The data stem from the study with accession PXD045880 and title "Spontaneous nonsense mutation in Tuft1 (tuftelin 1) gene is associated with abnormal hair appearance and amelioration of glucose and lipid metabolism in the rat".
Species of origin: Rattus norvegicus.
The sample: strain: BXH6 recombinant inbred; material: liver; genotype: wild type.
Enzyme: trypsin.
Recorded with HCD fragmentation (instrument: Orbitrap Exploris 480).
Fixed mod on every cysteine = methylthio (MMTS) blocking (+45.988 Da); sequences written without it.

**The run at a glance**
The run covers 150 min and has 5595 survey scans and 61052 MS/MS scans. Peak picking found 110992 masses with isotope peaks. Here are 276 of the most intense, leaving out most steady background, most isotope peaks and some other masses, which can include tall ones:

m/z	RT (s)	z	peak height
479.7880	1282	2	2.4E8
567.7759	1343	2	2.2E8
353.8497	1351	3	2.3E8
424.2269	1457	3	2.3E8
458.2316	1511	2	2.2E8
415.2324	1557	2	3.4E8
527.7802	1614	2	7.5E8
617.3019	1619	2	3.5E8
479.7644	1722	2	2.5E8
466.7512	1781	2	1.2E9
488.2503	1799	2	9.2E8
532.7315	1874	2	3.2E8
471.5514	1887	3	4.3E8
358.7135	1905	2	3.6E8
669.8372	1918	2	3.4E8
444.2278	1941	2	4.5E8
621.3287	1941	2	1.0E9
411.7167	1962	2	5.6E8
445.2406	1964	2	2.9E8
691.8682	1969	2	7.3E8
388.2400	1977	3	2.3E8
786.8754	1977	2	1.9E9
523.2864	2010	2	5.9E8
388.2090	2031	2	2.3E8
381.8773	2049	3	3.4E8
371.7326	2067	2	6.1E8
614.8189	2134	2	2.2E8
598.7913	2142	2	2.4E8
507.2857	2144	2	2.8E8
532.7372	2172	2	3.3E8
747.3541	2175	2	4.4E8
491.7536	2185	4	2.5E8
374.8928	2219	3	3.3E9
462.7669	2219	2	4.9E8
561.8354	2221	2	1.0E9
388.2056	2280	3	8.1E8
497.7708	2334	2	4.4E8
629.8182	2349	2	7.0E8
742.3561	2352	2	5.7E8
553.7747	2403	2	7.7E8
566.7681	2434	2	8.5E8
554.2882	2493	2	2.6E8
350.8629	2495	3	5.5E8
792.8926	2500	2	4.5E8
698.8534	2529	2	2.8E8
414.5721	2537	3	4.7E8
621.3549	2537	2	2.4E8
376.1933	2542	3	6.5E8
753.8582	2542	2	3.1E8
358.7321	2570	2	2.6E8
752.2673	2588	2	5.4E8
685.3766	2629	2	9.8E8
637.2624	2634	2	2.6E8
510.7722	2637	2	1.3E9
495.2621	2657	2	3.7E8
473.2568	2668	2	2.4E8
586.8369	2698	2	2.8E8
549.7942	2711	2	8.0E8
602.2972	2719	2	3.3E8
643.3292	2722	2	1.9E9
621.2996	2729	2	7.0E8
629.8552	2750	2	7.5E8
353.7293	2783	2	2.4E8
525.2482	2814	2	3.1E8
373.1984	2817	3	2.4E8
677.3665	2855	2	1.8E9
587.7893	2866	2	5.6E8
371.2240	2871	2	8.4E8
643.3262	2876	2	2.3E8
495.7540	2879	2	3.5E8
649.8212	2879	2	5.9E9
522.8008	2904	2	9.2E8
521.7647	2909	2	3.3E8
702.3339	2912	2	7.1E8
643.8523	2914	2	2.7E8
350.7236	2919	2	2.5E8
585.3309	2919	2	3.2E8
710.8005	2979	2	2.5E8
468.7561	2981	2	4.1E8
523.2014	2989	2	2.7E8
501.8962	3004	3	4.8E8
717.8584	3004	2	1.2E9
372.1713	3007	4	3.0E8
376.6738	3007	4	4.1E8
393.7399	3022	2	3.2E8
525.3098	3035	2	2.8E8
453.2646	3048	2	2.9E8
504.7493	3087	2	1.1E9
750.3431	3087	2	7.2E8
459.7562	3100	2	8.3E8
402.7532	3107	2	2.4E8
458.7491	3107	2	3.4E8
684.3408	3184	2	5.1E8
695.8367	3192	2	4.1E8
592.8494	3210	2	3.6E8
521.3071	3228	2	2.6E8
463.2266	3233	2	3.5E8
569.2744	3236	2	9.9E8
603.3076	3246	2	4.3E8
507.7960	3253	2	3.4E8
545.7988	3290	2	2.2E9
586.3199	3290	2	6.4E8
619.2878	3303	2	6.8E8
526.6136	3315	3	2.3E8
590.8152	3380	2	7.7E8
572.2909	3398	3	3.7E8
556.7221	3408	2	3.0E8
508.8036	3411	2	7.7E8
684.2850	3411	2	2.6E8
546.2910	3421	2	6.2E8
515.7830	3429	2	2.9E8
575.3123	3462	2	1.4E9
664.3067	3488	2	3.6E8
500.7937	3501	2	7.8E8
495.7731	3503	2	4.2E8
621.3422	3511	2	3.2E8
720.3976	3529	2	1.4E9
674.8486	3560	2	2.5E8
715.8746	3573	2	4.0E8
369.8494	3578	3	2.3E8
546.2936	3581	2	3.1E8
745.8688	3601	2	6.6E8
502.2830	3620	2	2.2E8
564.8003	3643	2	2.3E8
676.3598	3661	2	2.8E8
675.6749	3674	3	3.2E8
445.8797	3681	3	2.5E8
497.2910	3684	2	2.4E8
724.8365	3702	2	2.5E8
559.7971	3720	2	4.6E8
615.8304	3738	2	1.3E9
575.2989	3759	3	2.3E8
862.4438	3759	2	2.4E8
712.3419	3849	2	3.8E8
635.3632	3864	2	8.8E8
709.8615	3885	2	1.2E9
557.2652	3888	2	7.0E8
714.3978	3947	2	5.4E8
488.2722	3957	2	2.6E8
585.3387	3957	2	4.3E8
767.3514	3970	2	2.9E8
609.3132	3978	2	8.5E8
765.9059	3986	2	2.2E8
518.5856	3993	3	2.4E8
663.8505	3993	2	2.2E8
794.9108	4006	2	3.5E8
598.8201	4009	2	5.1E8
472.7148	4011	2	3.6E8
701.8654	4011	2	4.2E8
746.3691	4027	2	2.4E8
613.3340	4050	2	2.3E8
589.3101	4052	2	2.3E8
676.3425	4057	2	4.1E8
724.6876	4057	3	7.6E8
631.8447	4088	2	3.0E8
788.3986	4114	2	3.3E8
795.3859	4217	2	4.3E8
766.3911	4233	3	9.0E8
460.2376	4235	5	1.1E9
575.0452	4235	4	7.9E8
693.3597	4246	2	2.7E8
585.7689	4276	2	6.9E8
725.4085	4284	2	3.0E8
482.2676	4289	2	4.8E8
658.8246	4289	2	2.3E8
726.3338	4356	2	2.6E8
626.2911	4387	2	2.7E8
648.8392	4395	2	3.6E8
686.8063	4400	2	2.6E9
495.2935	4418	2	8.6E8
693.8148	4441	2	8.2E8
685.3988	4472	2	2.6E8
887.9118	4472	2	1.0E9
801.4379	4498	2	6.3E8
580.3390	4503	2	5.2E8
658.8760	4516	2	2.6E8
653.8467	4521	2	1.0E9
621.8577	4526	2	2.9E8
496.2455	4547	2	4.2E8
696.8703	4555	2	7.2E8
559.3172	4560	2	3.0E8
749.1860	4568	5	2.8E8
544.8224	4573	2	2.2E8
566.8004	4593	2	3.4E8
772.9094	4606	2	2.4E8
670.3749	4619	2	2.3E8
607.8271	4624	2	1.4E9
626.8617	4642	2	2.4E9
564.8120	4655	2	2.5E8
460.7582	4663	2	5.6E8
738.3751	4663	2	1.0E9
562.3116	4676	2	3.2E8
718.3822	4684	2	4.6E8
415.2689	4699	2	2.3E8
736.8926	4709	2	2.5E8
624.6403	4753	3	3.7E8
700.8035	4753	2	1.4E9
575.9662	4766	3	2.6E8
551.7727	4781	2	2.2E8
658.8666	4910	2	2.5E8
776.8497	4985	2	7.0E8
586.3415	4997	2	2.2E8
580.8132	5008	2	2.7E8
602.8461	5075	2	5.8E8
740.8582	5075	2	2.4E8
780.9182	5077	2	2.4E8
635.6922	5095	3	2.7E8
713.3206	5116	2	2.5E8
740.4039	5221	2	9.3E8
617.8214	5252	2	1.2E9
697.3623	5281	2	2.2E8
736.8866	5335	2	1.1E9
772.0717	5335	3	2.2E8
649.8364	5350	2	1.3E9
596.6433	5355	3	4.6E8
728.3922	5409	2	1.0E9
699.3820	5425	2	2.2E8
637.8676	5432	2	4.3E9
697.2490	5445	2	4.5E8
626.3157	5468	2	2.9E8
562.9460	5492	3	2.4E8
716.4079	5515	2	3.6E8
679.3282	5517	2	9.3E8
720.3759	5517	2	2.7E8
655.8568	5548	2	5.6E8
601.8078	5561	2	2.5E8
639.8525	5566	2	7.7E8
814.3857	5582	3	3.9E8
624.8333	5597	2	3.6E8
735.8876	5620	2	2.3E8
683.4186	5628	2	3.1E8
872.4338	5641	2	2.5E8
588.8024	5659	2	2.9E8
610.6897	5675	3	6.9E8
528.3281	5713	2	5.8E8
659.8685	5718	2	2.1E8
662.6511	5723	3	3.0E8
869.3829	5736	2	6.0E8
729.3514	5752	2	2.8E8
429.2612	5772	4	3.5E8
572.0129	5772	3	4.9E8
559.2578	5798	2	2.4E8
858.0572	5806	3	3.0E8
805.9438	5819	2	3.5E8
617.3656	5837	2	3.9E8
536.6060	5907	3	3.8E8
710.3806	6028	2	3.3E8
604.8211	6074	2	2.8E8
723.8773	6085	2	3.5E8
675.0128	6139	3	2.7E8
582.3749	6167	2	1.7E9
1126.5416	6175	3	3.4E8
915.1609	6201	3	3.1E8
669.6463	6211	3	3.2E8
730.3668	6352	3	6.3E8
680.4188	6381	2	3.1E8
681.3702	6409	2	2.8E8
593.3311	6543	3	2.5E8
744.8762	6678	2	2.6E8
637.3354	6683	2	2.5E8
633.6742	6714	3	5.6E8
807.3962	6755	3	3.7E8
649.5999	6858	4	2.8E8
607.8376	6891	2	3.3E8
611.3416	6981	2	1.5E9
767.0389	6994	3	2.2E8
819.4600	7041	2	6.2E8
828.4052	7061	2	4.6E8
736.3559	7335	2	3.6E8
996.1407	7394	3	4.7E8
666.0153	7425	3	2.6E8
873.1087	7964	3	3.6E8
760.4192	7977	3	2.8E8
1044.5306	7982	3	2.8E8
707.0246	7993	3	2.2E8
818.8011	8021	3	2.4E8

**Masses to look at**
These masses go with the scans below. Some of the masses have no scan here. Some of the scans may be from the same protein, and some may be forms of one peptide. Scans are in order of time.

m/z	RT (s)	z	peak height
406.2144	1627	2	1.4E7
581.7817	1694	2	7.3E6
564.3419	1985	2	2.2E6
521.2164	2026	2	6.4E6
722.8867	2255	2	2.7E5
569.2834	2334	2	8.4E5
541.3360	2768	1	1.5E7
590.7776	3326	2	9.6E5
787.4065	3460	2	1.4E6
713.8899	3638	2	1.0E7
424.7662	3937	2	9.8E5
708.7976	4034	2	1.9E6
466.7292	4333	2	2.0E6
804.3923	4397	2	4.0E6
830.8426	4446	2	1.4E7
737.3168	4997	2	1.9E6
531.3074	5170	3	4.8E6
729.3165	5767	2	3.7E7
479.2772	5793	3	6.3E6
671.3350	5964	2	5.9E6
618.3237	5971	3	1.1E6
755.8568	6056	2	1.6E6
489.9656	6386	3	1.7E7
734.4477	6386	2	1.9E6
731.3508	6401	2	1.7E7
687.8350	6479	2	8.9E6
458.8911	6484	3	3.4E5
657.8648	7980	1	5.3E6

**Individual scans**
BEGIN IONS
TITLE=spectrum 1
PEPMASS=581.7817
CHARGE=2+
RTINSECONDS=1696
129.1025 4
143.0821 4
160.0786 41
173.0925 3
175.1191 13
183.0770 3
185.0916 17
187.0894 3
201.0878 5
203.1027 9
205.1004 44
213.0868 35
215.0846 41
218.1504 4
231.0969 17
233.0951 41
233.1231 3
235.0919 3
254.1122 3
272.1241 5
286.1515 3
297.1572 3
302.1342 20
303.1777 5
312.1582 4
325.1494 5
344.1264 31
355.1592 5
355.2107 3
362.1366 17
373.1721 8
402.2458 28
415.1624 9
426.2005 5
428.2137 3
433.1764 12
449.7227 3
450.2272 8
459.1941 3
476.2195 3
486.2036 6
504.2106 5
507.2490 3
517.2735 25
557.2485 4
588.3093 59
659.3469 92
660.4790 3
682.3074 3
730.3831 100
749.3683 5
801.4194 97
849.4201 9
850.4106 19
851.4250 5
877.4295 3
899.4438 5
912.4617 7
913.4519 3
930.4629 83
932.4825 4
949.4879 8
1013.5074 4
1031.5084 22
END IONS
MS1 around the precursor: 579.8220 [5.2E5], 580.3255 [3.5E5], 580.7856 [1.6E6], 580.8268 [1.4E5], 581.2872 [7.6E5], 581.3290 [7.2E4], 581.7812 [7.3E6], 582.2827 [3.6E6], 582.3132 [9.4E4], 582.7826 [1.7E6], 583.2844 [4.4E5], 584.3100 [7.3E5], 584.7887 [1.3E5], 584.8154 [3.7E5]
Interpretation: MTEAAAADVQR
ID confidence: 99%
Peaks accounted for: 730.3831 y7 | 801.4194 y8 | 659.3469 y6 | 930.4629 y9 | 588.3093 y5 | 205.1004 a2 | 215.0846 b2-H2O | 233.0951 b2 | 213.0868 int TE-H2O | 344.1264 b3-H2O | 402.2458 y3 | 517.2735 y4 | 1031.5084 y10 | 302.1342 int TEA | 362.1366 b3 | 231.0969 int TE | 175.1191 y1 | 433.1764 b4 | 415.1624 b4-H2O | 203.1027 int TE-CO | 373.1721 int TEAA | 486.2036 b5-H2O | 201.0878 int EA | 303.1777 y2 | 504.2106 b5 | 272.1241 int EAA | 143.0821 int AA | 1013.5074 y10-H2O | 173.0925 int EA-CO | 507.2490 y10-H2O²⁺ | 254.1122 int EAA-H2O | 476.2195 a5 | 183.0770 int EA-H2O | 286.1515 y2-NH3

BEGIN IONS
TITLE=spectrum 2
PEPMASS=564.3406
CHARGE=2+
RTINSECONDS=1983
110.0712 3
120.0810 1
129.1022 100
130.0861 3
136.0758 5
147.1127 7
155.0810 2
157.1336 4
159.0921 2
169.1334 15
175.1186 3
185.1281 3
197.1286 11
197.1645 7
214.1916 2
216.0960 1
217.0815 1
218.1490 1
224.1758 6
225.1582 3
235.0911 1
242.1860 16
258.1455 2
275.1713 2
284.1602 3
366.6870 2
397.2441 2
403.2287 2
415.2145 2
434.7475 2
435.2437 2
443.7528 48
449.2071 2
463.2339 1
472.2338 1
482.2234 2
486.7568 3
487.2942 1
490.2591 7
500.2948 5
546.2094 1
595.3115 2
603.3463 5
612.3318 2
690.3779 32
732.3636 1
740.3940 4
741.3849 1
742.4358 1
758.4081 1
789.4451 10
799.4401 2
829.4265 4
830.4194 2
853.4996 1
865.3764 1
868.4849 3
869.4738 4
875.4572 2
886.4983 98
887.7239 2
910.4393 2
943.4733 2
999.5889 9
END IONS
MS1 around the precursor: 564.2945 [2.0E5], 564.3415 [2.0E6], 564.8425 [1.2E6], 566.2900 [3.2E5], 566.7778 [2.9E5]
Interpretation: KLPVSLSQQK
ID confidence: 99%
Peaks accounted for: 129.1022 y1-H2O | 886.4983 y8 | 443.7528 y8²⁺ | 690.3779 y6 | 242.1860 b2 | 169.1334 int PV-CO | 197.1286 int PV | 789.4451 y7 | 999.5889 y9 | 490.2591 y4 | 147.1127 y1 | 224.1758 b2-H2O | 603.3463 y5 | 500.2948 y9²⁺ | 869.4738 y8-NH3 | 225.1582 b2-NH3 | 284.1602 int PVS | 868.4849 y8-H2O | 130.0861 y1-NH3 | 435.2437 y8-NH3²⁺ | 403.2287 y3 | 397.2441 int LPVS | 612.3318 int PVSLSQ | 275.1713 y2 | 258.1455 y2-NH3 | 434.7475 y8-H2O²⁺ | 214.1916 a2 | 216.0960 int SQ

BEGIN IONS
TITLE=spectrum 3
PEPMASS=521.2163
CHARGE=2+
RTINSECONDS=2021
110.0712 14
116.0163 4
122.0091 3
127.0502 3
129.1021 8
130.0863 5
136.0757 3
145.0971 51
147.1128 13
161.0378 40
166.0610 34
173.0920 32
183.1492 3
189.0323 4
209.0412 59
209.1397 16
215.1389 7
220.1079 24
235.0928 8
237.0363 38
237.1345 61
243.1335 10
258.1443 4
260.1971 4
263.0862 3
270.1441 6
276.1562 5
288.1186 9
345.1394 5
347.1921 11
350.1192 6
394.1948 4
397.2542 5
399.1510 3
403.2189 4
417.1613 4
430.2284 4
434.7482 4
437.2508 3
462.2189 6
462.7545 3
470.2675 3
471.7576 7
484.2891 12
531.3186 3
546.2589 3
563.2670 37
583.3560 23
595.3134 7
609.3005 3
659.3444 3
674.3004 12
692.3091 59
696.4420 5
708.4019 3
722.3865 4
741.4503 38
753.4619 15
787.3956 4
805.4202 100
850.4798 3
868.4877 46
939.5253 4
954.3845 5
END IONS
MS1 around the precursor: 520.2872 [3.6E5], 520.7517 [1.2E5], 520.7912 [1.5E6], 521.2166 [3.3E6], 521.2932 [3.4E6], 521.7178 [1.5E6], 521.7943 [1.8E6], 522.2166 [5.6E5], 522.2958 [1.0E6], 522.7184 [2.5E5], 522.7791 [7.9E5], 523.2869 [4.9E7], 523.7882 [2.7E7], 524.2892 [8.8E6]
Interpretation: SCLETDAEK
ID confidence: 99%
Peaks accounted for: 209.0412 a2 | 692.3091 y6 | 237.0363 b2 | 563.2670 y5 | 147.1128 y1 | 674.3004 y6-H2O | 347.1921 y3 | 129.1021 y1-H2O | 462.2189 y4 | 350.1192 b3 | 130.0863 y1-NH3 | 954.3845 y8 | 276.1562 y2 | 258.1443 y2-H2O | 417.1613 int ETDA | 394.1948 y7-H2O²⁺
Probable second peptide in the scan: TADGIVSHLK/2 at m/z 520.79, with 173.0920 b2 | 260.1971 y2 | 288.1186 b3 | 345.1394 b4 | 397.2542 y3 | 484.2891 y4 | 583.3560 y5 | 696.4420 y6 | 753.4619 y7 | 868.4877 y8 | 939.5253 y9

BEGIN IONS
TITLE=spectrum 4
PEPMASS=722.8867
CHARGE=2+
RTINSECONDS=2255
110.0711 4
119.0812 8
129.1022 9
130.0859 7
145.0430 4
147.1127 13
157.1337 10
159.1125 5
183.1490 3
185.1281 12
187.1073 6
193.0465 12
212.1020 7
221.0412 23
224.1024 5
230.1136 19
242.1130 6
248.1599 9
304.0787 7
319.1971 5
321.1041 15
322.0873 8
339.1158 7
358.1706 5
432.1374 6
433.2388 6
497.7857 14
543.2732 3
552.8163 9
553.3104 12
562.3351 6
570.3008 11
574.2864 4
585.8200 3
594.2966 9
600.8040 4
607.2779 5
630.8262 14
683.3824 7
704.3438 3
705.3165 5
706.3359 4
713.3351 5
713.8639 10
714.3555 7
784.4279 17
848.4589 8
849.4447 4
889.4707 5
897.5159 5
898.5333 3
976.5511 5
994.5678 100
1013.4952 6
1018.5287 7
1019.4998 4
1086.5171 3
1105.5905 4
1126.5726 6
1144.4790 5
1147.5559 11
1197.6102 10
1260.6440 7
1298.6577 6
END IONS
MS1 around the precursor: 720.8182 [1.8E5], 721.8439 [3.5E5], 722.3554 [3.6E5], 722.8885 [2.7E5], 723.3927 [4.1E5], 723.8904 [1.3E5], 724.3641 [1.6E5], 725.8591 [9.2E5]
Interpretation: AIIEEGDREIATK
ID confidence: 99%
Peaks accounted for: 630.8262 y11²⁺ | 147.1127 y1 | 185.1281 b2 | 1147.5559 y10 | 157.1337 a2 | 1197.6102 b11 | 129.1022 y1-H2O | 248.1599 y2 | 130.0859 y1-NH3 | 1260.6440 y11 | 1126.5726 b10 | 1298.6577 b12 | 1013.4952 b9 | 319.1971 y3 | 889.4707 y8 | 574.2864 y10²⁺

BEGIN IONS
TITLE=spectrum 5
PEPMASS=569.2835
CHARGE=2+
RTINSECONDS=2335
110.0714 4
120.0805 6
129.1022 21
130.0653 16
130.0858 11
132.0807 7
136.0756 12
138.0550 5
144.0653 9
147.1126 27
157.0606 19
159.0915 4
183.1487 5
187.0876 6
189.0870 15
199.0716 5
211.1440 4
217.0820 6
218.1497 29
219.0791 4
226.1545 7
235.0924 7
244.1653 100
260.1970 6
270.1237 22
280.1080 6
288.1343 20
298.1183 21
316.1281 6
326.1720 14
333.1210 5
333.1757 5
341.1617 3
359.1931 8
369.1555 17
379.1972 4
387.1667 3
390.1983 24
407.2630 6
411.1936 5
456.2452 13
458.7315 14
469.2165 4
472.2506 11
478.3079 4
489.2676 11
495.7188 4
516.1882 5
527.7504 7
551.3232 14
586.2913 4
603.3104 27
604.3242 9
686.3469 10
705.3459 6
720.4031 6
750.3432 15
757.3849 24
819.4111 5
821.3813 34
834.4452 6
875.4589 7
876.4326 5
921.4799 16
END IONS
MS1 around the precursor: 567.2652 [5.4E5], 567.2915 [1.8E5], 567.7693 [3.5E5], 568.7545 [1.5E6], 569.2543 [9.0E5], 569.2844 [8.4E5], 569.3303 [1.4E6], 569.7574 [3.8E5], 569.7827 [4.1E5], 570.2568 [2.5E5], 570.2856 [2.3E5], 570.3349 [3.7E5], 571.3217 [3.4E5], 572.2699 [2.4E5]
Interpretation: DTSNNQAFLK
ID confidence: 90%
Peaks accounted for: 147.1126 y1 | 129.1022 y1-H2O | 921.4799 y8 | 189.0870 a2 | 130.0858 y1-NH3 | 120.0805 imm F | 217.0820 b2 | 720.4031 y6 | 260.1970 y2 | 834.4452 y7 | 407.2630 y3 | 199.0716 b2-H2O
Probable second peptide in the scan: EWAM(ox)NVGDAK/2 at m/z 568.76, with 218.1497 y2 | 316.1281 b2 | 333.1757 y3 | 387.1667 b3 | 390.1983 y4 | 489.2676 y5 | 603.3104 y6 | 750.3432 y7 | 821.3813 y8

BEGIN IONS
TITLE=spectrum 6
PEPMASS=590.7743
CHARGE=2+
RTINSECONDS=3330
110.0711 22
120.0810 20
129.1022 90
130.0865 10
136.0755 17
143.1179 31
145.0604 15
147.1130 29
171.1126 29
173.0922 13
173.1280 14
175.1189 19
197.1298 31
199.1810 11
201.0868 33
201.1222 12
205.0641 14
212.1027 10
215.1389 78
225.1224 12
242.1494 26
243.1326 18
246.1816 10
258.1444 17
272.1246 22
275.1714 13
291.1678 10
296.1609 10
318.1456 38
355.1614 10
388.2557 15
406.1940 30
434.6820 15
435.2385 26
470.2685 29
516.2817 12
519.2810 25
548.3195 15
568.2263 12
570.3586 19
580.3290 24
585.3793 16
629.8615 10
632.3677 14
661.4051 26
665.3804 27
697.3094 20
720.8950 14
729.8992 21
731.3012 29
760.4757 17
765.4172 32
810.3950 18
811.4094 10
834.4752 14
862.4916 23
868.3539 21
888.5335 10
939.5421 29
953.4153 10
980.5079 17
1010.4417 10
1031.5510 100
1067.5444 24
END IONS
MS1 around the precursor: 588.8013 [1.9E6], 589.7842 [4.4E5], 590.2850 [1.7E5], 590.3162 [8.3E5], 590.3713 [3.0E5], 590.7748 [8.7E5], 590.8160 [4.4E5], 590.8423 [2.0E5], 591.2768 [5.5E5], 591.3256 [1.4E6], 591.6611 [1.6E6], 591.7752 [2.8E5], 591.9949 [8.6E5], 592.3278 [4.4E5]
Interpretation: GLAAHYCFPR
ID confidence: 99%
Peaks accounted for: 143.1179 a2 | 731.3012 y5 | 171.1126 b2 | 242.1494 b3 | 110.0711 imm H | 868.3539 y6 | 120.0810 imm F | 175.1189 y1 | 136.0755 imm Y | 434.6820 y6²⁺ | 1010.4417 y8

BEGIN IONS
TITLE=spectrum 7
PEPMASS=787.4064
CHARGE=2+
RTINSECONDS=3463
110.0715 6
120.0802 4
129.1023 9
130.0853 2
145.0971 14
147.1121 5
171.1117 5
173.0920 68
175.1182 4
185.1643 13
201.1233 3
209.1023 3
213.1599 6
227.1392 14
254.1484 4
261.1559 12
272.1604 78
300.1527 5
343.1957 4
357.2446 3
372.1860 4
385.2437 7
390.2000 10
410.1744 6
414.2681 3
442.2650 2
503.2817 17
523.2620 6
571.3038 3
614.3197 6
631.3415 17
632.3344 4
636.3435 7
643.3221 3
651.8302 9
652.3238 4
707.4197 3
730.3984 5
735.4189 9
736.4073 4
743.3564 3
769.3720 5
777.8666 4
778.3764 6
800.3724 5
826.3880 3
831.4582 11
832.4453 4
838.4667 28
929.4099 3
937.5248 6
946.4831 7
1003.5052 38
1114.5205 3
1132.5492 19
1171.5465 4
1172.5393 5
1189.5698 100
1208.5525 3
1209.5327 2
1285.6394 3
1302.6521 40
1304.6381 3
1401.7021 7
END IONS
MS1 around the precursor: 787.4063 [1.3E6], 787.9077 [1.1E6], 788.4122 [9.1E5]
Interpretation: TAVLGEGDTVQLENK
ID confidence: 99%
Peaks accounted for: 1189.5698 y11 | 272.1604 b3 | 173.0920 b2 | 1302.6521 y12 | 1003.5052 y9 | 1132.5492 y10 | 503.2817 y4 | 631.3415 y5 | 145.0971 a2 | 185.1643 int VL-CO | 261.1559 y2 | 831.4582 y7 | 390.2000 y3 | 651.8302 y12²⁺ | 129.1023 y1-H2O | 385.2437 b4 | 946.4831 y8 | 213.1599 int VL | 614.3197 y5-NH3 | 171.1117 int AV | 1172.5393 y11-NH3 | 147.1121 y1 | 300.1527 int LGE | 372.1860 y3-H2O | 254.1484 b3-H2O | 571.3038 b6 | 414.2681 a5 | 743.3564 b8 | 826.3880 b9-H2O | 643.3221 y12-NH3²⁺ | 201.1233 int TV | 130.0853 y1-NH3 | 442.2650 b5

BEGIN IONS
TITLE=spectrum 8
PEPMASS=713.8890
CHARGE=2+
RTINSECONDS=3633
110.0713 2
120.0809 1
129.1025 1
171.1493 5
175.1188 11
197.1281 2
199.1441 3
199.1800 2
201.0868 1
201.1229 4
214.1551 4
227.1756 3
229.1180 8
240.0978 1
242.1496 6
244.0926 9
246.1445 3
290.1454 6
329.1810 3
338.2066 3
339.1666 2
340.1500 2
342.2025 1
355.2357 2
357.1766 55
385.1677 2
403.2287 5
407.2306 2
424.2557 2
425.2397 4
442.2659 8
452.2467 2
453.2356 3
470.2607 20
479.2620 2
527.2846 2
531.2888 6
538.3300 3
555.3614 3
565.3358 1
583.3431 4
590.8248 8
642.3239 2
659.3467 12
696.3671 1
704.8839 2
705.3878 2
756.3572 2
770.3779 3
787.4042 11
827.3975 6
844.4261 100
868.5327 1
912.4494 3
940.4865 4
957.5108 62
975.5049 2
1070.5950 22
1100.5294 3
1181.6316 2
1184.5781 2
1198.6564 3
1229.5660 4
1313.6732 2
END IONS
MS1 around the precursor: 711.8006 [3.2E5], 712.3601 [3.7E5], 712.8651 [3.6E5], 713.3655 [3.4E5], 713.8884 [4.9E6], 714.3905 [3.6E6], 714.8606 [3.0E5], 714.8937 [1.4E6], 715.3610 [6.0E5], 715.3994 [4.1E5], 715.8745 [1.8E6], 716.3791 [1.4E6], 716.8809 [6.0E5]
Interpretation: LDQLLGQQQLDR
ID confidence: 60%
Other possibilities: LDQILGQQQLDR (35%)
Peaks accounted for, taking the likeliest candidate: 844.4261 y7 | 957.5108 y8 | 357.1766 b3 | 1070.5950 y9 | 470.2607 b4 | 659.3467 y5 | 175.1188 y1 | 787.4042 y6 | 244.0926 int DQ | 229.1180 b2 | 590.8248 y10-H2O²⁺ | 442.2659 a4 | 531.2888 y4 | 827.3975 y7-NH3 | 290.1454 y2 | 242.1496 int QL | 403.2287 y3 | 583.3431 b5 | 214.1551 int QL-CO | 201.1229 a2 | 940.4865 y8-NH3 | 1198.6564 y10 | 227.1756 int LL | 329.1810 a3 | 453.2356 b4-NH3 | 770.3779 y6-NH3 | 1313.6732 y11 | 339.1666 b3-H2O | 642.3239 y5-NH3 | 1181.6316 y10-NH3 | 355.2357 int QLL | 199.1800 int LL-CO | 340.1500 b3-NH3 | 452.2467 b4-H2O | 705.3878 prec-H2O²⁺ iso1 | 479.2620 y8²⁺ | 527.2846 y9-NH3²⁺ | 704.8839 prec-H2O²⁺ | 565.3358 b5-H2O

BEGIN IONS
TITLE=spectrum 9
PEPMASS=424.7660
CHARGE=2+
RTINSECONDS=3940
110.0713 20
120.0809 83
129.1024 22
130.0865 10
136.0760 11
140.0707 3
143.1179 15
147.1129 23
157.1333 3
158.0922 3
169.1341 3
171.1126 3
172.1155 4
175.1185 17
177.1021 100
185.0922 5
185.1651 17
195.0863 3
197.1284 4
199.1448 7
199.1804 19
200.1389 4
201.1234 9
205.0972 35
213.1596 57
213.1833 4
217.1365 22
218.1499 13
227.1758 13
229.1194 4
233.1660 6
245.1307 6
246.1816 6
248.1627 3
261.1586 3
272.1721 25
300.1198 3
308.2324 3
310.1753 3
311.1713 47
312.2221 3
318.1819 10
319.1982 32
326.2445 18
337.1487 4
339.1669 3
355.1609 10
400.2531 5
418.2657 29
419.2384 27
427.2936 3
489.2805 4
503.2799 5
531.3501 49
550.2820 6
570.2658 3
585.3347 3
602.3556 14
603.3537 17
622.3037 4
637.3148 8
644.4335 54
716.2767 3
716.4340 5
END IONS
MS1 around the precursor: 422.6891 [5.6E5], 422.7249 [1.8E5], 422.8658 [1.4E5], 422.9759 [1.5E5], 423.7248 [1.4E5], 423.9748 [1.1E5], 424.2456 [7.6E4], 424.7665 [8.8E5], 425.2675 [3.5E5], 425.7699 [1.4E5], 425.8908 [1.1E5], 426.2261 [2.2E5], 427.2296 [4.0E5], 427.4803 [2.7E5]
Interpretation: GFLLVTAK
ID confidence: 99%
Peaks accounted for: 177.1021 a2 | 120.0809 imm F | 213.1596 int LV | 644.4335 y6 | 531.3501 y5 | 205.0972 b2 | 319.1982 y3 | 418.2657 y4 | 147.1129 y1 | 129.1024 y1-H2O | 199.1804 int LL-CO | 326.2445 int LLV | 185.1651 int LV-CO | 227.1758 int LL | 218.1499 y2 | 130.0865 y1-NH3 | 318.1819 b3 | 201.1234 y2-NH3 | 233.1660 int FL-CO | 400.2531 y4-H2O | 200.1389 y2-H2O | 427.2936 int LLVT | 261.1586 int FL

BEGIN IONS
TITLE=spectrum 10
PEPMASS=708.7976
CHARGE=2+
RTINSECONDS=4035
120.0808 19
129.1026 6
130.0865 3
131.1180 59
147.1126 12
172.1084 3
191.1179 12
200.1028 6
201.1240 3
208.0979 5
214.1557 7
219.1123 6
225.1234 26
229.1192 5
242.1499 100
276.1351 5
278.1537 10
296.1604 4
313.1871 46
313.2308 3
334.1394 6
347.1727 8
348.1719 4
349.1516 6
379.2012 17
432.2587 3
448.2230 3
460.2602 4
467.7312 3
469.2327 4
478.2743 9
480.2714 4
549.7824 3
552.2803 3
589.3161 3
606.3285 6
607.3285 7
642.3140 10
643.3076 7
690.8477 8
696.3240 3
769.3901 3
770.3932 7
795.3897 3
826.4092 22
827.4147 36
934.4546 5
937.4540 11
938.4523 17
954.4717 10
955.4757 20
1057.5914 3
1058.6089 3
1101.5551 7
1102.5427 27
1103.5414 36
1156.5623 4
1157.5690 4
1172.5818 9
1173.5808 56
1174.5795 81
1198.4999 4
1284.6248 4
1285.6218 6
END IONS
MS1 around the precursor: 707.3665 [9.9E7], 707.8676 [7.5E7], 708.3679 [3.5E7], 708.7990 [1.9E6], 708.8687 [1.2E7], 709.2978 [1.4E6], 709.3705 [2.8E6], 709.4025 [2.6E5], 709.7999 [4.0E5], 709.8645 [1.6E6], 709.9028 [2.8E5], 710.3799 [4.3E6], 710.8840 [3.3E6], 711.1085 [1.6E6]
Interpretation: AFDCPETEYPAK
ID confidence: 90%
Peaks accounted for: 120.0808 imm F | 147.1126 y1 | 191.1179 a2 | 478.2743 y4 | 219.1123 b2 | 129.1026 y1-H2O | 334.1394 b3 | 934.4546 y8 | 130.0865 y1-NH3 | 201.1240 y2-NH3 | 467.7312 y8²⁺
Probable second peptide in the scan: LQAFQGYQVTMK/2 at m/z 707.36, with 242.1499 b2 | 278.1537 y2 | 313.1871 b3 | 379.2012 y3 | 606.3285 y5 | 769.3901 y6 | 826.4092 y7 | 954.4717 y8 | 1172.5818 y10

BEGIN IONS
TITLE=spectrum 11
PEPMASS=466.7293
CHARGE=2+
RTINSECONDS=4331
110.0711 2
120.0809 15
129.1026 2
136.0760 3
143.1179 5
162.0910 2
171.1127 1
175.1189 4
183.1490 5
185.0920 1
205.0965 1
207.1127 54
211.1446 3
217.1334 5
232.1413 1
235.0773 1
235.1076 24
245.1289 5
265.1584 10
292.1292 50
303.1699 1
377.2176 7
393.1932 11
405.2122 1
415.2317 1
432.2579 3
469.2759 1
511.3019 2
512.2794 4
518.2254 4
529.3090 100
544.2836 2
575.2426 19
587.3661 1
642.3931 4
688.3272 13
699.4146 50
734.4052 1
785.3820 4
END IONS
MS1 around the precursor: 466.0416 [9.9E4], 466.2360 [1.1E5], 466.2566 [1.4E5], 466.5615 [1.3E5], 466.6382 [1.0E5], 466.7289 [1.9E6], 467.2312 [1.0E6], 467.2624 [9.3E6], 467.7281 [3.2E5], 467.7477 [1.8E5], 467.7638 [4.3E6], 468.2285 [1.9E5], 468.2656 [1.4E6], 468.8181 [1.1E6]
Interpretation: FPLGPCPR
ID confidence: 99%
Peaks accounted for: 575.2426 y5 | 120.0809 imm F | 688.3272 y6 | 393.1932 y7²⁺ | 217.1334 a2 | 245.1289 b2 | 518.2254 y4 | 785.3820 y7 | 175.1189 y1 | 512.2794 b5 | 415.2317 b4

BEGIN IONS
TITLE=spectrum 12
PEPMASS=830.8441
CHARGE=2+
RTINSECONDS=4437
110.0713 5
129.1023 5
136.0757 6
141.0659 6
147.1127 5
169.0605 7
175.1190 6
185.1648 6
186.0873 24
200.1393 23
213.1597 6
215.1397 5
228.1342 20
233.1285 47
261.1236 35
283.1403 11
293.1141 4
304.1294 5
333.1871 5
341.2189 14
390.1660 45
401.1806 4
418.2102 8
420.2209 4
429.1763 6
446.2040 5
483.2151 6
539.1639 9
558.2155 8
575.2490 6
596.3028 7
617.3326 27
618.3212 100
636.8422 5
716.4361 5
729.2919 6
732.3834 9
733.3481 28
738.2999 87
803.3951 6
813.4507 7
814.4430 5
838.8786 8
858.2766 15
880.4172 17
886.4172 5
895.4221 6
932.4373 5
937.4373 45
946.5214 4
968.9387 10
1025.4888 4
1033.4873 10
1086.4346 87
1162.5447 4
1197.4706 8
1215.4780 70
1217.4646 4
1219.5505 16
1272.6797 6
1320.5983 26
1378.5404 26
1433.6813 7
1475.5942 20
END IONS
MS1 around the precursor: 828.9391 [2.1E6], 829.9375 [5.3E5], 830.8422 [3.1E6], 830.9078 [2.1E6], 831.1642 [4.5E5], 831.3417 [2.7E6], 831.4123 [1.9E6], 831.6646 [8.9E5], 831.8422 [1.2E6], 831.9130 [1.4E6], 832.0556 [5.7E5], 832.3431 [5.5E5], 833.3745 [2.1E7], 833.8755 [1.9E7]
Interpretation: ANPYECGFDPTSSAR
ID confidence: 99%
Peaks accounted for: 618.3212 y6 | 1086.4346 y10 | 738.2999 y13²⁺ | 1215.4780 y11 | 233.1285 int PY-CO | 390.1660 int PYE | 937.4373 y9 | 261.1236 int PY | 733.3481 y7 | 1378.5404 y12 | 186.0873 b2 | 1475.5942 y13 | 880.4172 y8 | 283.1403 b3 | 539.1639 int PYEC | 1197.4706 y11-H2O | 558.2155 b5-NH3 | 418.2102 a4 | 169.0605 b2-NH3 | 136.0757 imm Y | 575.2490 b5 | 175.1190 y1 | 429.1763 b4-NH3 | 729.2919 y13-H2O²⁺ | 333.1871 y3 | 446.2040 b4 | 293.1141 int YE | 420.2209 y4
Probable second peptide in the scan: NLLTGETEADPEMIK/2 at m/z 830.91, with 147.1127 y1 | 228.1342 b2 | 341.2189 b3 | 617.3326 y5 | 803.3951 y7 | 932.4373 y8 | 1033.4873 y9 | 1219.5505 y11 | 1320.5983 y12 | 1433.6813 y13

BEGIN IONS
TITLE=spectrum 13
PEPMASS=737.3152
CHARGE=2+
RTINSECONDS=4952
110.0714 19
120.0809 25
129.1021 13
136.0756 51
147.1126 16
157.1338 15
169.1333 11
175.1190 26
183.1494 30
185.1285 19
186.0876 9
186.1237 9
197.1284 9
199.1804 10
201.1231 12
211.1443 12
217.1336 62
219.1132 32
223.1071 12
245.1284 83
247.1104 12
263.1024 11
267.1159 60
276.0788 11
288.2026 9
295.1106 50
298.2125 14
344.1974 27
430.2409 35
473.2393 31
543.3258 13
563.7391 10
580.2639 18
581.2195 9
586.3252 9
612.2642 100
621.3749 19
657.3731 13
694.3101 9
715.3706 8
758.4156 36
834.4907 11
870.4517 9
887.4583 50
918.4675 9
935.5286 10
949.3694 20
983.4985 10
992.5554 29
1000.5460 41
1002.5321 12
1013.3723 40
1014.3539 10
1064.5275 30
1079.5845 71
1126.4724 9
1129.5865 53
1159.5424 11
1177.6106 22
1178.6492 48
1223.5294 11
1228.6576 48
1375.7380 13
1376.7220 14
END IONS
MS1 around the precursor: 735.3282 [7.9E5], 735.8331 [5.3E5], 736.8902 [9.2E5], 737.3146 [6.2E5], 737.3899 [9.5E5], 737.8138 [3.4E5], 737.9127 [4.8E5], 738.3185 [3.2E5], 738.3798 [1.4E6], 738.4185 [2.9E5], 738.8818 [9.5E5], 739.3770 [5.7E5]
Interpretation: YSPLGDM(ox)LCEAGR
ID confidence: 99%
Peaks accounted for: 612.2642 y11²⁺ | 136.0756 imm Y | 1013.3723 y9 | 175.1190 y1 | 580.2639 y11-CH4SO²⁺ | 223.1071 a2 | 1223.5294 y11 | 563.7391 y10²⁺ | 581.2195 y5 | 1126.4724 y10 | 694.3101 y6

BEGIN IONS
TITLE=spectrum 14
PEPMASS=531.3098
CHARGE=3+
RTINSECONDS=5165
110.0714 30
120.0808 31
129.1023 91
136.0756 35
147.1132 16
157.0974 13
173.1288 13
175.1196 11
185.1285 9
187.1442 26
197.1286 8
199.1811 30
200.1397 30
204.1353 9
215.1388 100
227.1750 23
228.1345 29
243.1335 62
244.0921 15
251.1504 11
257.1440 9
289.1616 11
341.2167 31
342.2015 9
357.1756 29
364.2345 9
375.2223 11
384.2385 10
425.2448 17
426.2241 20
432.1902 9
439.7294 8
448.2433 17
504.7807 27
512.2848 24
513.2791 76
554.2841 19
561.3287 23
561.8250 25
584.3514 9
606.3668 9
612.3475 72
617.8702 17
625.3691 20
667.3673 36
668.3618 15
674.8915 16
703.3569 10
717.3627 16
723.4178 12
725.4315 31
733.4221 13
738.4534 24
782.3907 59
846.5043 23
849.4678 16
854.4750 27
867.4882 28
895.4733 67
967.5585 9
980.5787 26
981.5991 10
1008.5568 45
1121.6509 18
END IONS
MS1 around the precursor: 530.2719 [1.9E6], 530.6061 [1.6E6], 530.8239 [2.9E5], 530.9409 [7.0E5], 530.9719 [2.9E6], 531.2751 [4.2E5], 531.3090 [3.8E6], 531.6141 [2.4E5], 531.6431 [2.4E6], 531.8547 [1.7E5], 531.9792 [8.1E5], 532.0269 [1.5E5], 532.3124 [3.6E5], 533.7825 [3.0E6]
Interpretation: RINEVLELLHLDK
ID confidence: 99%
Peaks accounted for: 129.1023 y1-H2O | 513.2791 b4 | 612.3475 b5 | 725.4315 b6 | 110.0714 imm H | 357.1756 int INE | 867.4882 y7 | 854.4750 b7 | 980.5787 y8 | 738.4534 y6 | 512.2848 y4 | 625.3691 y5 | 425.2448 y7-H2O²⁺ | 147.1132 y1 | 723.4178 b12²⁺ | 375.2223 y3 | 384.2385 b3 | 364.2345 int LLH | 967.5585 b8 | 257.1440 b4²⁺ | 342.2015 int EVL | 584.3514 a5

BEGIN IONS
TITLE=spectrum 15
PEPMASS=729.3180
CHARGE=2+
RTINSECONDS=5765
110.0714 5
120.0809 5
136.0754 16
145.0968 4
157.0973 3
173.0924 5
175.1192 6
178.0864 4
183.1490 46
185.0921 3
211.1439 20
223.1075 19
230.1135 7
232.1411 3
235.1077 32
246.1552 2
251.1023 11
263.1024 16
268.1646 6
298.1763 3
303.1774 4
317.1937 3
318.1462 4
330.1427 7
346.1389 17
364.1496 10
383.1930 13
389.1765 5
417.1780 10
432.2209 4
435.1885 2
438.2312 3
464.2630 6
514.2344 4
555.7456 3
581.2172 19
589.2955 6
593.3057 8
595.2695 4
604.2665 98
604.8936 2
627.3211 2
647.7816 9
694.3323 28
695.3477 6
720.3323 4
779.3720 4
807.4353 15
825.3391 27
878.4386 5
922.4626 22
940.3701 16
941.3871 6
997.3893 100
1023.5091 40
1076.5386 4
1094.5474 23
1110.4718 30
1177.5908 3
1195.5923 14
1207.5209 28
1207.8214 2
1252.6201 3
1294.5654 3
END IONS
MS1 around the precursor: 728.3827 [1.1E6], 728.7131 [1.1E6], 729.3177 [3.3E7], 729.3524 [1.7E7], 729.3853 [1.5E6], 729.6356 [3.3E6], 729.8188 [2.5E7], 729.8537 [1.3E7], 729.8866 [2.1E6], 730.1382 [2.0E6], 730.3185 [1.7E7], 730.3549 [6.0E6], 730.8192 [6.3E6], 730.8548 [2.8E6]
Compared with scan 13, the neutral mass is about 15.99 Da lighter. The peaks in common include that scan's y1 and y5. Shifted by that mass, divided by the ion's charge: scan 13's y9 to 997.3893, y10 to 1110.4718, y10²⁺ to 555.7456, y11 to 1207.5209, y11²⁺ to 604.2665.
Interpretation: YSPLGDMLCEAGR
ID confidence: 99%
Peaks accounted for: 997.3893 y9 | 604.2665 y11²⁺ | 183.1490 int PL-CO | 1110.4718 y10 | 1207.5209 y11 | 825.3391 y7 | 211.1439 int PL | 581.2172 y5 | 223.1075 a2 | 940.3701 y8 | 136.0754 imm Y | 383.1930 int PLGD | 251.1023 b2 | 417.1780 int LGDM | 647.7816 y12²⁺ | 330.1427 b3-H2O | 268.1646 int PLG | 175.1192 y1 | 303.1774 y3 | 514.2344 int PLGDM | 432.2209 y4 | 595.2695 y11-H2O²⁺ | 157.0973 int SP-CO | 1294.5654 y12 | 232.1411 y2 | 298.1763 int SPL | 555.7456 y10²⁺ | 185.0921 int SP | 627.3211 int PLGDML
Probable second peptide in the scan: DFTATDLTEFAAR/2 at m/z 729.35, with 246.1552 y2 | 263.1024 b2 | 317.1937 y3 | 364.1496 b3 | 435.1885 b4 | 464.2630 y4 | 593.3057 y5 | 807.4353 y7 | 922.4626 y8 | 1023.5091 y9 | 1094.5474 y10 | 1195.5923 y11

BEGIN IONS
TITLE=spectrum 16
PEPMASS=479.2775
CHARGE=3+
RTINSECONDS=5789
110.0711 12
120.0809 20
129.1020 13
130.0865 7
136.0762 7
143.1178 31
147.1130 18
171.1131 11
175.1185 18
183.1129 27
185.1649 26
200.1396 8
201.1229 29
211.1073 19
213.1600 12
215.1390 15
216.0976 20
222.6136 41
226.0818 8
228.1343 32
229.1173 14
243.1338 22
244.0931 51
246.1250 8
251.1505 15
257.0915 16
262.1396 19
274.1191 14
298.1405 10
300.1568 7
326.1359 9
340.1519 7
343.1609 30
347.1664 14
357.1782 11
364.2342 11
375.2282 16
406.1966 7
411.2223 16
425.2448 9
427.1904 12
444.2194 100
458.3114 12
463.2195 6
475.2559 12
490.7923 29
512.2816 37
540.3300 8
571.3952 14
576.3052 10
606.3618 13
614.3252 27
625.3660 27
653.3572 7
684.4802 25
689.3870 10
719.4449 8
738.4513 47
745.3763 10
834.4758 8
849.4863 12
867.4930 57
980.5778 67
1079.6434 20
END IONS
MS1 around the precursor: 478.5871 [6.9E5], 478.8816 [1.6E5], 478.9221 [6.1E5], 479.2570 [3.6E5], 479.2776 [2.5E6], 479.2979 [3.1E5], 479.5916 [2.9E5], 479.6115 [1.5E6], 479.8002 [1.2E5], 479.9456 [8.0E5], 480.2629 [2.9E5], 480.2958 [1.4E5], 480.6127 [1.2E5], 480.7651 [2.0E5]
Compared with scan 14, the neutral mass is about 156.10 Da lighter. Recurring here: that scan's y1, y3, y4, y5, y6, y7 and y8. Moved by the same mass: that scan's b3 to 228.1343 (b2 here), b4 to 357.1782 (b3 here).
Interpretation: INEVLELLHLDK
ID confidence: 99%
Peaks accounted for: 980.5778 y8 | 867.4930 y7 | 738.4513 y6 | 512.2816 y4 | 228.1343 b2 | 343.1609 int NEV | 490.7923 y8²⁺ | 625.3660 y5 | 1079.6434 y9 | 211.1073 b2-NH3 | 262.1396 y2 | 147.1130 y1 | 375.2282 y3 | 129.1020 y1-H2O | 849.4863 y7-H2O | 110.0711 imm H | 364.2342 int LLH | 357.1782 b3 | 425.2448 y7-H2O²⁺ | 200.1396 a2 | 540.3300 y9²⁺ | 653.3572 y11-NH3²⁺ | 340.1519 b3-NH3 | 130.0865 y1-NH3

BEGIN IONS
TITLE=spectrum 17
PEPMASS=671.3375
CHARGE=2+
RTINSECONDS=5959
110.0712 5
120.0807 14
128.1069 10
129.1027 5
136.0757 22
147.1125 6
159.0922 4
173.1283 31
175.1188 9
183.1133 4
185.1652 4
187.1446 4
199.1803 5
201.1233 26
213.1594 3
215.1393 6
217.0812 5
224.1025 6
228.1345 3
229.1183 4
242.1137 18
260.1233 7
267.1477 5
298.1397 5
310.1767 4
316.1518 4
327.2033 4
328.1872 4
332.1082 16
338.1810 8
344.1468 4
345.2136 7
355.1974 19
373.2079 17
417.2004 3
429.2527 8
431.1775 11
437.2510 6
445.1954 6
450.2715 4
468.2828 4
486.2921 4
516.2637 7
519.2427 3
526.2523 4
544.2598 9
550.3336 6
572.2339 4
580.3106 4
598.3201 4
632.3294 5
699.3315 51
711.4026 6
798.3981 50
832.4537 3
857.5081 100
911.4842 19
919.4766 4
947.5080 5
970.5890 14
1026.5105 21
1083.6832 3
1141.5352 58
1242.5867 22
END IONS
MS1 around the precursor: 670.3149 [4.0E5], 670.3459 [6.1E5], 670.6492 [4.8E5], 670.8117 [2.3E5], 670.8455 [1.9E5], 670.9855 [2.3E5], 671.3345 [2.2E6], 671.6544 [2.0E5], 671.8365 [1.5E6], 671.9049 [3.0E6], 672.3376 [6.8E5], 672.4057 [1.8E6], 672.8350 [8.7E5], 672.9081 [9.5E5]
Interpretation: VTDDLVCLVYR
ID confidence: 90%
Peaks accounted for: 1141.5352 y9 | 699.3315 y5 | 798.3981 y6 | 173.1283 a2 | 201.1233 b2 | 136.0757 imm Y | 1242.5867 y10 | 1026.5105 y8 | 911.4842 y7 | 332.1082 int TDD | 431.1775 b4 | 544.2598 b5 | 175.1188 y1 | 338.1810 y2 | 516.2637 a5 | 445.1954 int TDDL | 437.2510 y3 | 550.3336 y4 | 298.1397 b3-H2O | 217.0812 int TD | 185.1652 int LV-CO | 183.1133 b2-H2O | 344.1468 int DDL | 328.1872 int DLV | 526.2523 b5-H2O | 229.1183 int DL | 316.1518 b3 | 213.1594 int LV
Probable second peptide in the scan: GTTLIPNLSSVLK/2 at m/z 671.91, with 147.1125 y1 | 260.1233 b3 | 373.2079 b4 | 486.2921 b5 | 857.5081 y8 | 970.5890 y9 | 1083.6832 y10

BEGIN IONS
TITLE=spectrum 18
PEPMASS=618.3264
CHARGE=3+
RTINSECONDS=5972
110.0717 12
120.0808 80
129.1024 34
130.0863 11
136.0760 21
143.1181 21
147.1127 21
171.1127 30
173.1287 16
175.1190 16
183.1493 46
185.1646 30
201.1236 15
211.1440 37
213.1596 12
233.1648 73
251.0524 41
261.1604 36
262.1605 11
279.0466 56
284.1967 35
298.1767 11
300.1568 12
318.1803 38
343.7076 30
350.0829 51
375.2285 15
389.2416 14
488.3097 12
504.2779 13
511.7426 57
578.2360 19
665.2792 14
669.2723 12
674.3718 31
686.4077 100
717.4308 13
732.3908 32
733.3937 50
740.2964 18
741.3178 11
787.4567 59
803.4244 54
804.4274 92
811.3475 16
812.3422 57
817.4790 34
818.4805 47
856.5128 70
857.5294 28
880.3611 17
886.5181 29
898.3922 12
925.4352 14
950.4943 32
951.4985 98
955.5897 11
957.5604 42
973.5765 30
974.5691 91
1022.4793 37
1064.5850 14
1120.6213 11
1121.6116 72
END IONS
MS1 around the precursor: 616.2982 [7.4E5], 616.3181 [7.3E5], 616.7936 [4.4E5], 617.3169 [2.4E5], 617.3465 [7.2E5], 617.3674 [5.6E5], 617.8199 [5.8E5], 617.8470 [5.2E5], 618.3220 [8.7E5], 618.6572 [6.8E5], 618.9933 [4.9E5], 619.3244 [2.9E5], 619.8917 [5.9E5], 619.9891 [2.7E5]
Interpretation: GGPM(ox)FYAASVGLPTVLEK
ID confidence: 99%
Peaks accounted for: 686.4077 y6 | 120.0808 imm F | 856.5128 y8 | 129.1024 y1-H2O | 674.3718 y13²⁺ | 343.7076 y6²⁺ | 136.0760 imm Y | 147.1127 y1 | 740.2964 b7 | 880.3611 b9-H2O | 811.3475 b8 | 389.2416 y3 | 488.3097 y4 | 898.3922 b9 | 669.2723 b6 | 130.0863 y1-NH3 | 298.1767 int PTV | 955.5897 y9

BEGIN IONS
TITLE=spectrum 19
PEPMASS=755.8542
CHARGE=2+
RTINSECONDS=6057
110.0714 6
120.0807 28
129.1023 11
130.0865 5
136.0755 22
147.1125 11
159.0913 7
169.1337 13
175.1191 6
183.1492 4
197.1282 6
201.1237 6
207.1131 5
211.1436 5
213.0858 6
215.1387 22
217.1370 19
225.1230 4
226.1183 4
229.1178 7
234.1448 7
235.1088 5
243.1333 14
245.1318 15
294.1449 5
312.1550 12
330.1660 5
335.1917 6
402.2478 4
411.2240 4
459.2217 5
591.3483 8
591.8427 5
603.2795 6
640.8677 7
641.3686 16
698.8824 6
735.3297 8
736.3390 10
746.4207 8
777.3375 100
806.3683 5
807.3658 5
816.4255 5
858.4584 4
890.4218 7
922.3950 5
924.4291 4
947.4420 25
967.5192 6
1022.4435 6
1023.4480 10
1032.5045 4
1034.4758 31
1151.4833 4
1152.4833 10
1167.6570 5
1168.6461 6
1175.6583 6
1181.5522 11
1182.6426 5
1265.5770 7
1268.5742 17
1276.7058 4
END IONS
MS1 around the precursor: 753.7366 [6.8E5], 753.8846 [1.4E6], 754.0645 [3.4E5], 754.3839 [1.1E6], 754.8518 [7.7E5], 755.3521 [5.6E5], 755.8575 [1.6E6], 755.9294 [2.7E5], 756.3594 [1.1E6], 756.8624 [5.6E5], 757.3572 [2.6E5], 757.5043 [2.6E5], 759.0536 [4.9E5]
Interpretation: ELSFSGIPCEGGLR
ID confidence: 99%
Peaks accounted for: 777.3375 y7 | 1034.4758 y10 | 120.0807 imm F | 947.4420 y9 | 215.1387 a2 | 1268.5742 y12 | 243.1333 b2 | 312.1550 b3-H2O | 1181.5522 y11 | 890.4218 y8 | 175.1191 y1 | 201.1237 int LS | 603.2795 b6-H2O | 459.2217 b4-H2O | 207.1131 int SF-CO | 235.1088 int SF | 211.1436 int IP | 330.1660 b3 | 402.2478 y4 | 225.1230 b2-H2O | 183.1492 int IP-CO

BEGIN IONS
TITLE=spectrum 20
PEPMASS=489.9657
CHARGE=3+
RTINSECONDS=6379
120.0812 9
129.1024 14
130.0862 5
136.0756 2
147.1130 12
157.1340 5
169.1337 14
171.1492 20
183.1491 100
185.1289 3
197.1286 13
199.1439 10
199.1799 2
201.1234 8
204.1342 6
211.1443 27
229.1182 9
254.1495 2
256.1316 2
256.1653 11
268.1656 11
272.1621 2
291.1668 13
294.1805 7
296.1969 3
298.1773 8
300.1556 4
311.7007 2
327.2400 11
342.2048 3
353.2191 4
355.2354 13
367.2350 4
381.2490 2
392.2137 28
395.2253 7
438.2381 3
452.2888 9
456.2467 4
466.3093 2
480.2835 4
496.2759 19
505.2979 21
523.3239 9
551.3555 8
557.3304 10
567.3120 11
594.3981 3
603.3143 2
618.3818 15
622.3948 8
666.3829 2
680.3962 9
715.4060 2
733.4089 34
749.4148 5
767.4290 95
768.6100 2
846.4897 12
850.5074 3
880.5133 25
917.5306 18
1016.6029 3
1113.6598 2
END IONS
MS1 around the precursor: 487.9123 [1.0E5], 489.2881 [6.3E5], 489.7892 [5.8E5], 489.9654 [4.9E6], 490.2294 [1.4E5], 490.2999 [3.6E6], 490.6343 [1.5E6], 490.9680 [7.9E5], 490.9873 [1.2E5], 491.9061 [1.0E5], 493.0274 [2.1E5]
Interpretation: VVGVPVALDLITSGK
ID confidence: 99%
Peaks accounted for: 733.4089 y7 | 392.2137 y4 | 505.2979 y5 | 171.1492 a2 | 496.2759 int PVALD | 917.5306 y9 | 618.3818 y6 | 129.1024 y1-H2O | 355.2354 b4 | 291.1668 y3 | 846.4897 y8 | 147.1130 y1 | 327.2400 a4 | 256.1653 b3 | 268.1656 int PVA | 199.1439 b2 | 557.3304 y11²⁺ | 452.2888 b5 | 551.3555 b6 | 622.3948 b7 | 204.1342 y2 | 130.0862 y1-NH3 | 300.1556 int ALD | 353.2191 int VGVP | 367.2350 int VPVA | 850.5074 b9 | 296.1969 int VPV | 594.3981 a7 | 1016.6029 y10 | 342.2048 int LDL | 1113.6598 y11 | 381.2490 int PVAL | 715.4060 y7-H2O | 254.1495 int GVP

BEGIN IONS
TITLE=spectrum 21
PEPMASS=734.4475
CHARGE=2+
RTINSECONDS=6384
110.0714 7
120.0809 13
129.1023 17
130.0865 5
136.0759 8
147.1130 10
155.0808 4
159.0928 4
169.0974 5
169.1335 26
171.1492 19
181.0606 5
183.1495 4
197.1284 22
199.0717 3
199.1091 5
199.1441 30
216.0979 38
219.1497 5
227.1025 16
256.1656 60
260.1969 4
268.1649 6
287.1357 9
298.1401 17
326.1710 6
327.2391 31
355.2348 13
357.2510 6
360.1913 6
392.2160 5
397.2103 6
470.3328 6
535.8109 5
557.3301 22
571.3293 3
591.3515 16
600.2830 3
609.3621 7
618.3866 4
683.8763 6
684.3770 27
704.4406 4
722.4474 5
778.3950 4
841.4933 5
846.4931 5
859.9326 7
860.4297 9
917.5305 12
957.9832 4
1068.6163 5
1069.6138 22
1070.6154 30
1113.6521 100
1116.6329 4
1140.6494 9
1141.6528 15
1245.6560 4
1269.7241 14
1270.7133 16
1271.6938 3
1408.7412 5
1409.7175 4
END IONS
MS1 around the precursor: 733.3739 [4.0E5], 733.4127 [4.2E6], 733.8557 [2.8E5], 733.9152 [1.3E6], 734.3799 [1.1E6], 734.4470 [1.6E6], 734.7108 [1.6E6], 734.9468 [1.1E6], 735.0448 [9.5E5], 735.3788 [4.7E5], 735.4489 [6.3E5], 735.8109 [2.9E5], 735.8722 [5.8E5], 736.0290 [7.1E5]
The same neutral mass as scan 20, at another charge and at about the same time. Shared peaks include scan 20's b4, y1, y4, y6, y8, y9, y11 and y11²⁺.
Interpretation: VVGVPVALDLITSGK
ID confidence: 99%
Peaks accounted for: 1113.6521 y11 | 256.1656 b3 | 327.2391 a4 | 199.1441 b2 | 557.3301 y11²⁺ | 171.1492 a2 | 129.1023 y1-H2O | 355.2348 b4 | 917.5305 y9 | 147.1130 y1 | 609.3621 int PVALDL | 268.1649 int PVA | 130.0865 y1-NH3 | 846.4931 y8 | 392.2160 y4 | 618.3866 y6

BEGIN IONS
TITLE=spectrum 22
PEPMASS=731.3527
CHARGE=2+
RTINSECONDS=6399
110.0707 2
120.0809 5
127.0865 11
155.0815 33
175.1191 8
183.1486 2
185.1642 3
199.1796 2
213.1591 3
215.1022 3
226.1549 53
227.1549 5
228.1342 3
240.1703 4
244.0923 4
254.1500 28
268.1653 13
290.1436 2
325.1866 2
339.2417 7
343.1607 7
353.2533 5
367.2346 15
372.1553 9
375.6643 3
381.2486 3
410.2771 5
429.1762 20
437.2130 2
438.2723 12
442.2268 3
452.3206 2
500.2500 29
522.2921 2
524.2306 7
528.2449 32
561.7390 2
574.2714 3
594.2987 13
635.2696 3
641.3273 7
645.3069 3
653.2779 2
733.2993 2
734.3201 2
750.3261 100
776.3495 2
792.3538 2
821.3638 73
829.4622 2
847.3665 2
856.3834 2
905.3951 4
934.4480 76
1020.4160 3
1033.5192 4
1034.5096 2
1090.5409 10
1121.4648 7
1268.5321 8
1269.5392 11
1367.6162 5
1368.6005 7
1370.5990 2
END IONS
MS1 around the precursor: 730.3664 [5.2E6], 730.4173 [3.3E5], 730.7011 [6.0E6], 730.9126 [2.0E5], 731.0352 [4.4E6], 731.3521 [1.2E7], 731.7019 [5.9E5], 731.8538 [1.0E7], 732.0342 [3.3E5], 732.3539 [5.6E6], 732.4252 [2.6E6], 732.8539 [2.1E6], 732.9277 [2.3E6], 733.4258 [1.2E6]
Interpretation: (pyro)-QYPGVLAPETCVR
ID confidence: 99%
Peaks accounted for: 750.3261 y6 | 934.4480 y8 | 821.3638 y7 | 155.0815 int PG | 528.2449 b5 | 500.2500 a5 | 254.1500 int PGV | 429.1762 b4 | 367.2346 int PGVL | 594.2987 y11²⁺ | 438.2723 int PGVLA | 127.0865 int PG-CO | 1090.5409 y10 | 372.1553 b3 | 175.1191 y1 | 641.3273 b6 | 524.2306 y4 | 1033.5192 y9 | 375.6643 y6²⁺ | 185.1642 int VL-CO | 381.2486 int VLAP | 635.2696 y5-H2O | 213.1591 int VL | 653.2779 y5 | 733.2993 y6-NH3

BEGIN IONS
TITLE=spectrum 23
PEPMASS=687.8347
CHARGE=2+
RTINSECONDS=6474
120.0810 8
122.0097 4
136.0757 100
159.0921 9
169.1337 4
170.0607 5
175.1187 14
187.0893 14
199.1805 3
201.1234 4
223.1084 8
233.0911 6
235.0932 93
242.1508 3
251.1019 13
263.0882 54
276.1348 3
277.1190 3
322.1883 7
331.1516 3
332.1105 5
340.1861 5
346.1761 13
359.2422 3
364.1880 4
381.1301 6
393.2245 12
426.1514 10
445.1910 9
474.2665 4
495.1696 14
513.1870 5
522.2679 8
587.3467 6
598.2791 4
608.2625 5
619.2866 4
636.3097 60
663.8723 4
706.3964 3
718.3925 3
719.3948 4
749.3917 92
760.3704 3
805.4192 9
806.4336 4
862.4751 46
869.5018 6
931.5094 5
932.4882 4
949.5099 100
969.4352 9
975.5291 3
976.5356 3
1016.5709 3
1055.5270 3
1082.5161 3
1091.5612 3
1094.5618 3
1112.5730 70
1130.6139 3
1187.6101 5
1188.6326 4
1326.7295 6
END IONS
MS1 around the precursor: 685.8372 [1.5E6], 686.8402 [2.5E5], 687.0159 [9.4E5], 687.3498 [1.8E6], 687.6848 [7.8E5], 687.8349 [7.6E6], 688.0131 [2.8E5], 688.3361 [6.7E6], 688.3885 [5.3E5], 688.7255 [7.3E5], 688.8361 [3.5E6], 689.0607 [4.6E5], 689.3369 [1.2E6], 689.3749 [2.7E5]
Interpretation: CLYSLINEAFR
ID confidence: 99%
Peaks accounted for: 136.0757 imm Y | 949.5099 y8 | 235.0932 a2 | 749.3917 y6 | 1112.5730 y9 | 636.3097 y5 | 263.0882 b2 | 862.4751 y7 | 175.1187 y1 | 495.1696 b4-H2O | 346.1761 int LYS-H2O | 251.1019 int YS | 393.2245 y3 | 426.1514 b3 | 223.1084 int YS-CO | 522.2679 y4 | 120.0810 imm F | 322.1883 y2 | 233.0911 int YS-H2O | 513.1870 b4 | 608.2625 b5-H2O | 122.0097 a1 | 364.1880 int LYS | 619.2866 y5-NH3 | 932.4882 y8-NH3 | 201.1234 int SL | 1094.5618 y9-H2O

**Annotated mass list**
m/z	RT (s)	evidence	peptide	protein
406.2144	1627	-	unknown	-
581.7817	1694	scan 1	MTEAAAADVQR	Cndp2
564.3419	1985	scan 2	KLPVSLSQQK	Pex16
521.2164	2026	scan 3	SCLETDAEK	Crot
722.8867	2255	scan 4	AIIEEGDREIATK	Dnajc13
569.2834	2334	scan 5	DTSNNQAFLK	Igh-6
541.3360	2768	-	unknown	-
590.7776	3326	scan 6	GLAAHYCFPR	Ap3b1
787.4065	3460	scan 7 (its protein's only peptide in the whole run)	TAVLGEGDTVQLENK	Pir (rests on one peptide)
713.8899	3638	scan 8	LDQLLGQQQLDR (I or L uncertain)	Gbp6
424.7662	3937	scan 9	GFLLVTAK	Gbp6
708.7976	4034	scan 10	AFDCPETEYPAK	Nrdc
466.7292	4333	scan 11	FPLGPCPR	Acp2
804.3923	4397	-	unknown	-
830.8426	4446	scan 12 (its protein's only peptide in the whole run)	ANPYECGFDPTSSAR	Mt-nd3 (rests on one peptide)
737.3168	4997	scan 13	YSPLGDM(ox)LCEAGR	Ehhadh
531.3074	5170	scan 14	RINEVLELLHLDK	Gbp6
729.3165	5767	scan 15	YSPLGDMLCEAGR	Ehhadh
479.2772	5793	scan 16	INEVLELLHLDK	Gbp6
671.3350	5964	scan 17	VTDDLVCLVYR	Srp9
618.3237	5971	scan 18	GGPM(ox)FYAASVGLPTVLEK	Ehhadh
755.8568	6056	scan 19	ELSFSGIPCEGGLR	Tbc1d13
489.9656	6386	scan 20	VVGVPVALDLITSGK	Ehhadh
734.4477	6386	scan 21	VVGVPVALDLITSGK	Ehhadh
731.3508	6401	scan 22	(pyro)-QYPGVLAPETCVR	Ehhadh
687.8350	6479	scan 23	CLYSLINEAFR	Ehhadh
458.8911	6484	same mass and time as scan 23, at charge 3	CLYSLINEAFR	Ehhadh
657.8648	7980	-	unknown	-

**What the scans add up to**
- Scans 8, 9, 14 and 16: 4 peptides of ATP-binding cassette, subfamily G (WHITE), member 3 (Gbp6, A0A8I6A6V0). These scans cover residues 160-172, 339-350 and 379-386 of its 658 residues.
- Scans 13, 15, 18, 20, 21, 22 and 23: 5 peptides of Peroxisomal bifunctional enzyme (Ehhadh, P07896). These scans cover residues 141-155, 222-234, 557-569, 622-632 and 660-677 of its 722 residues.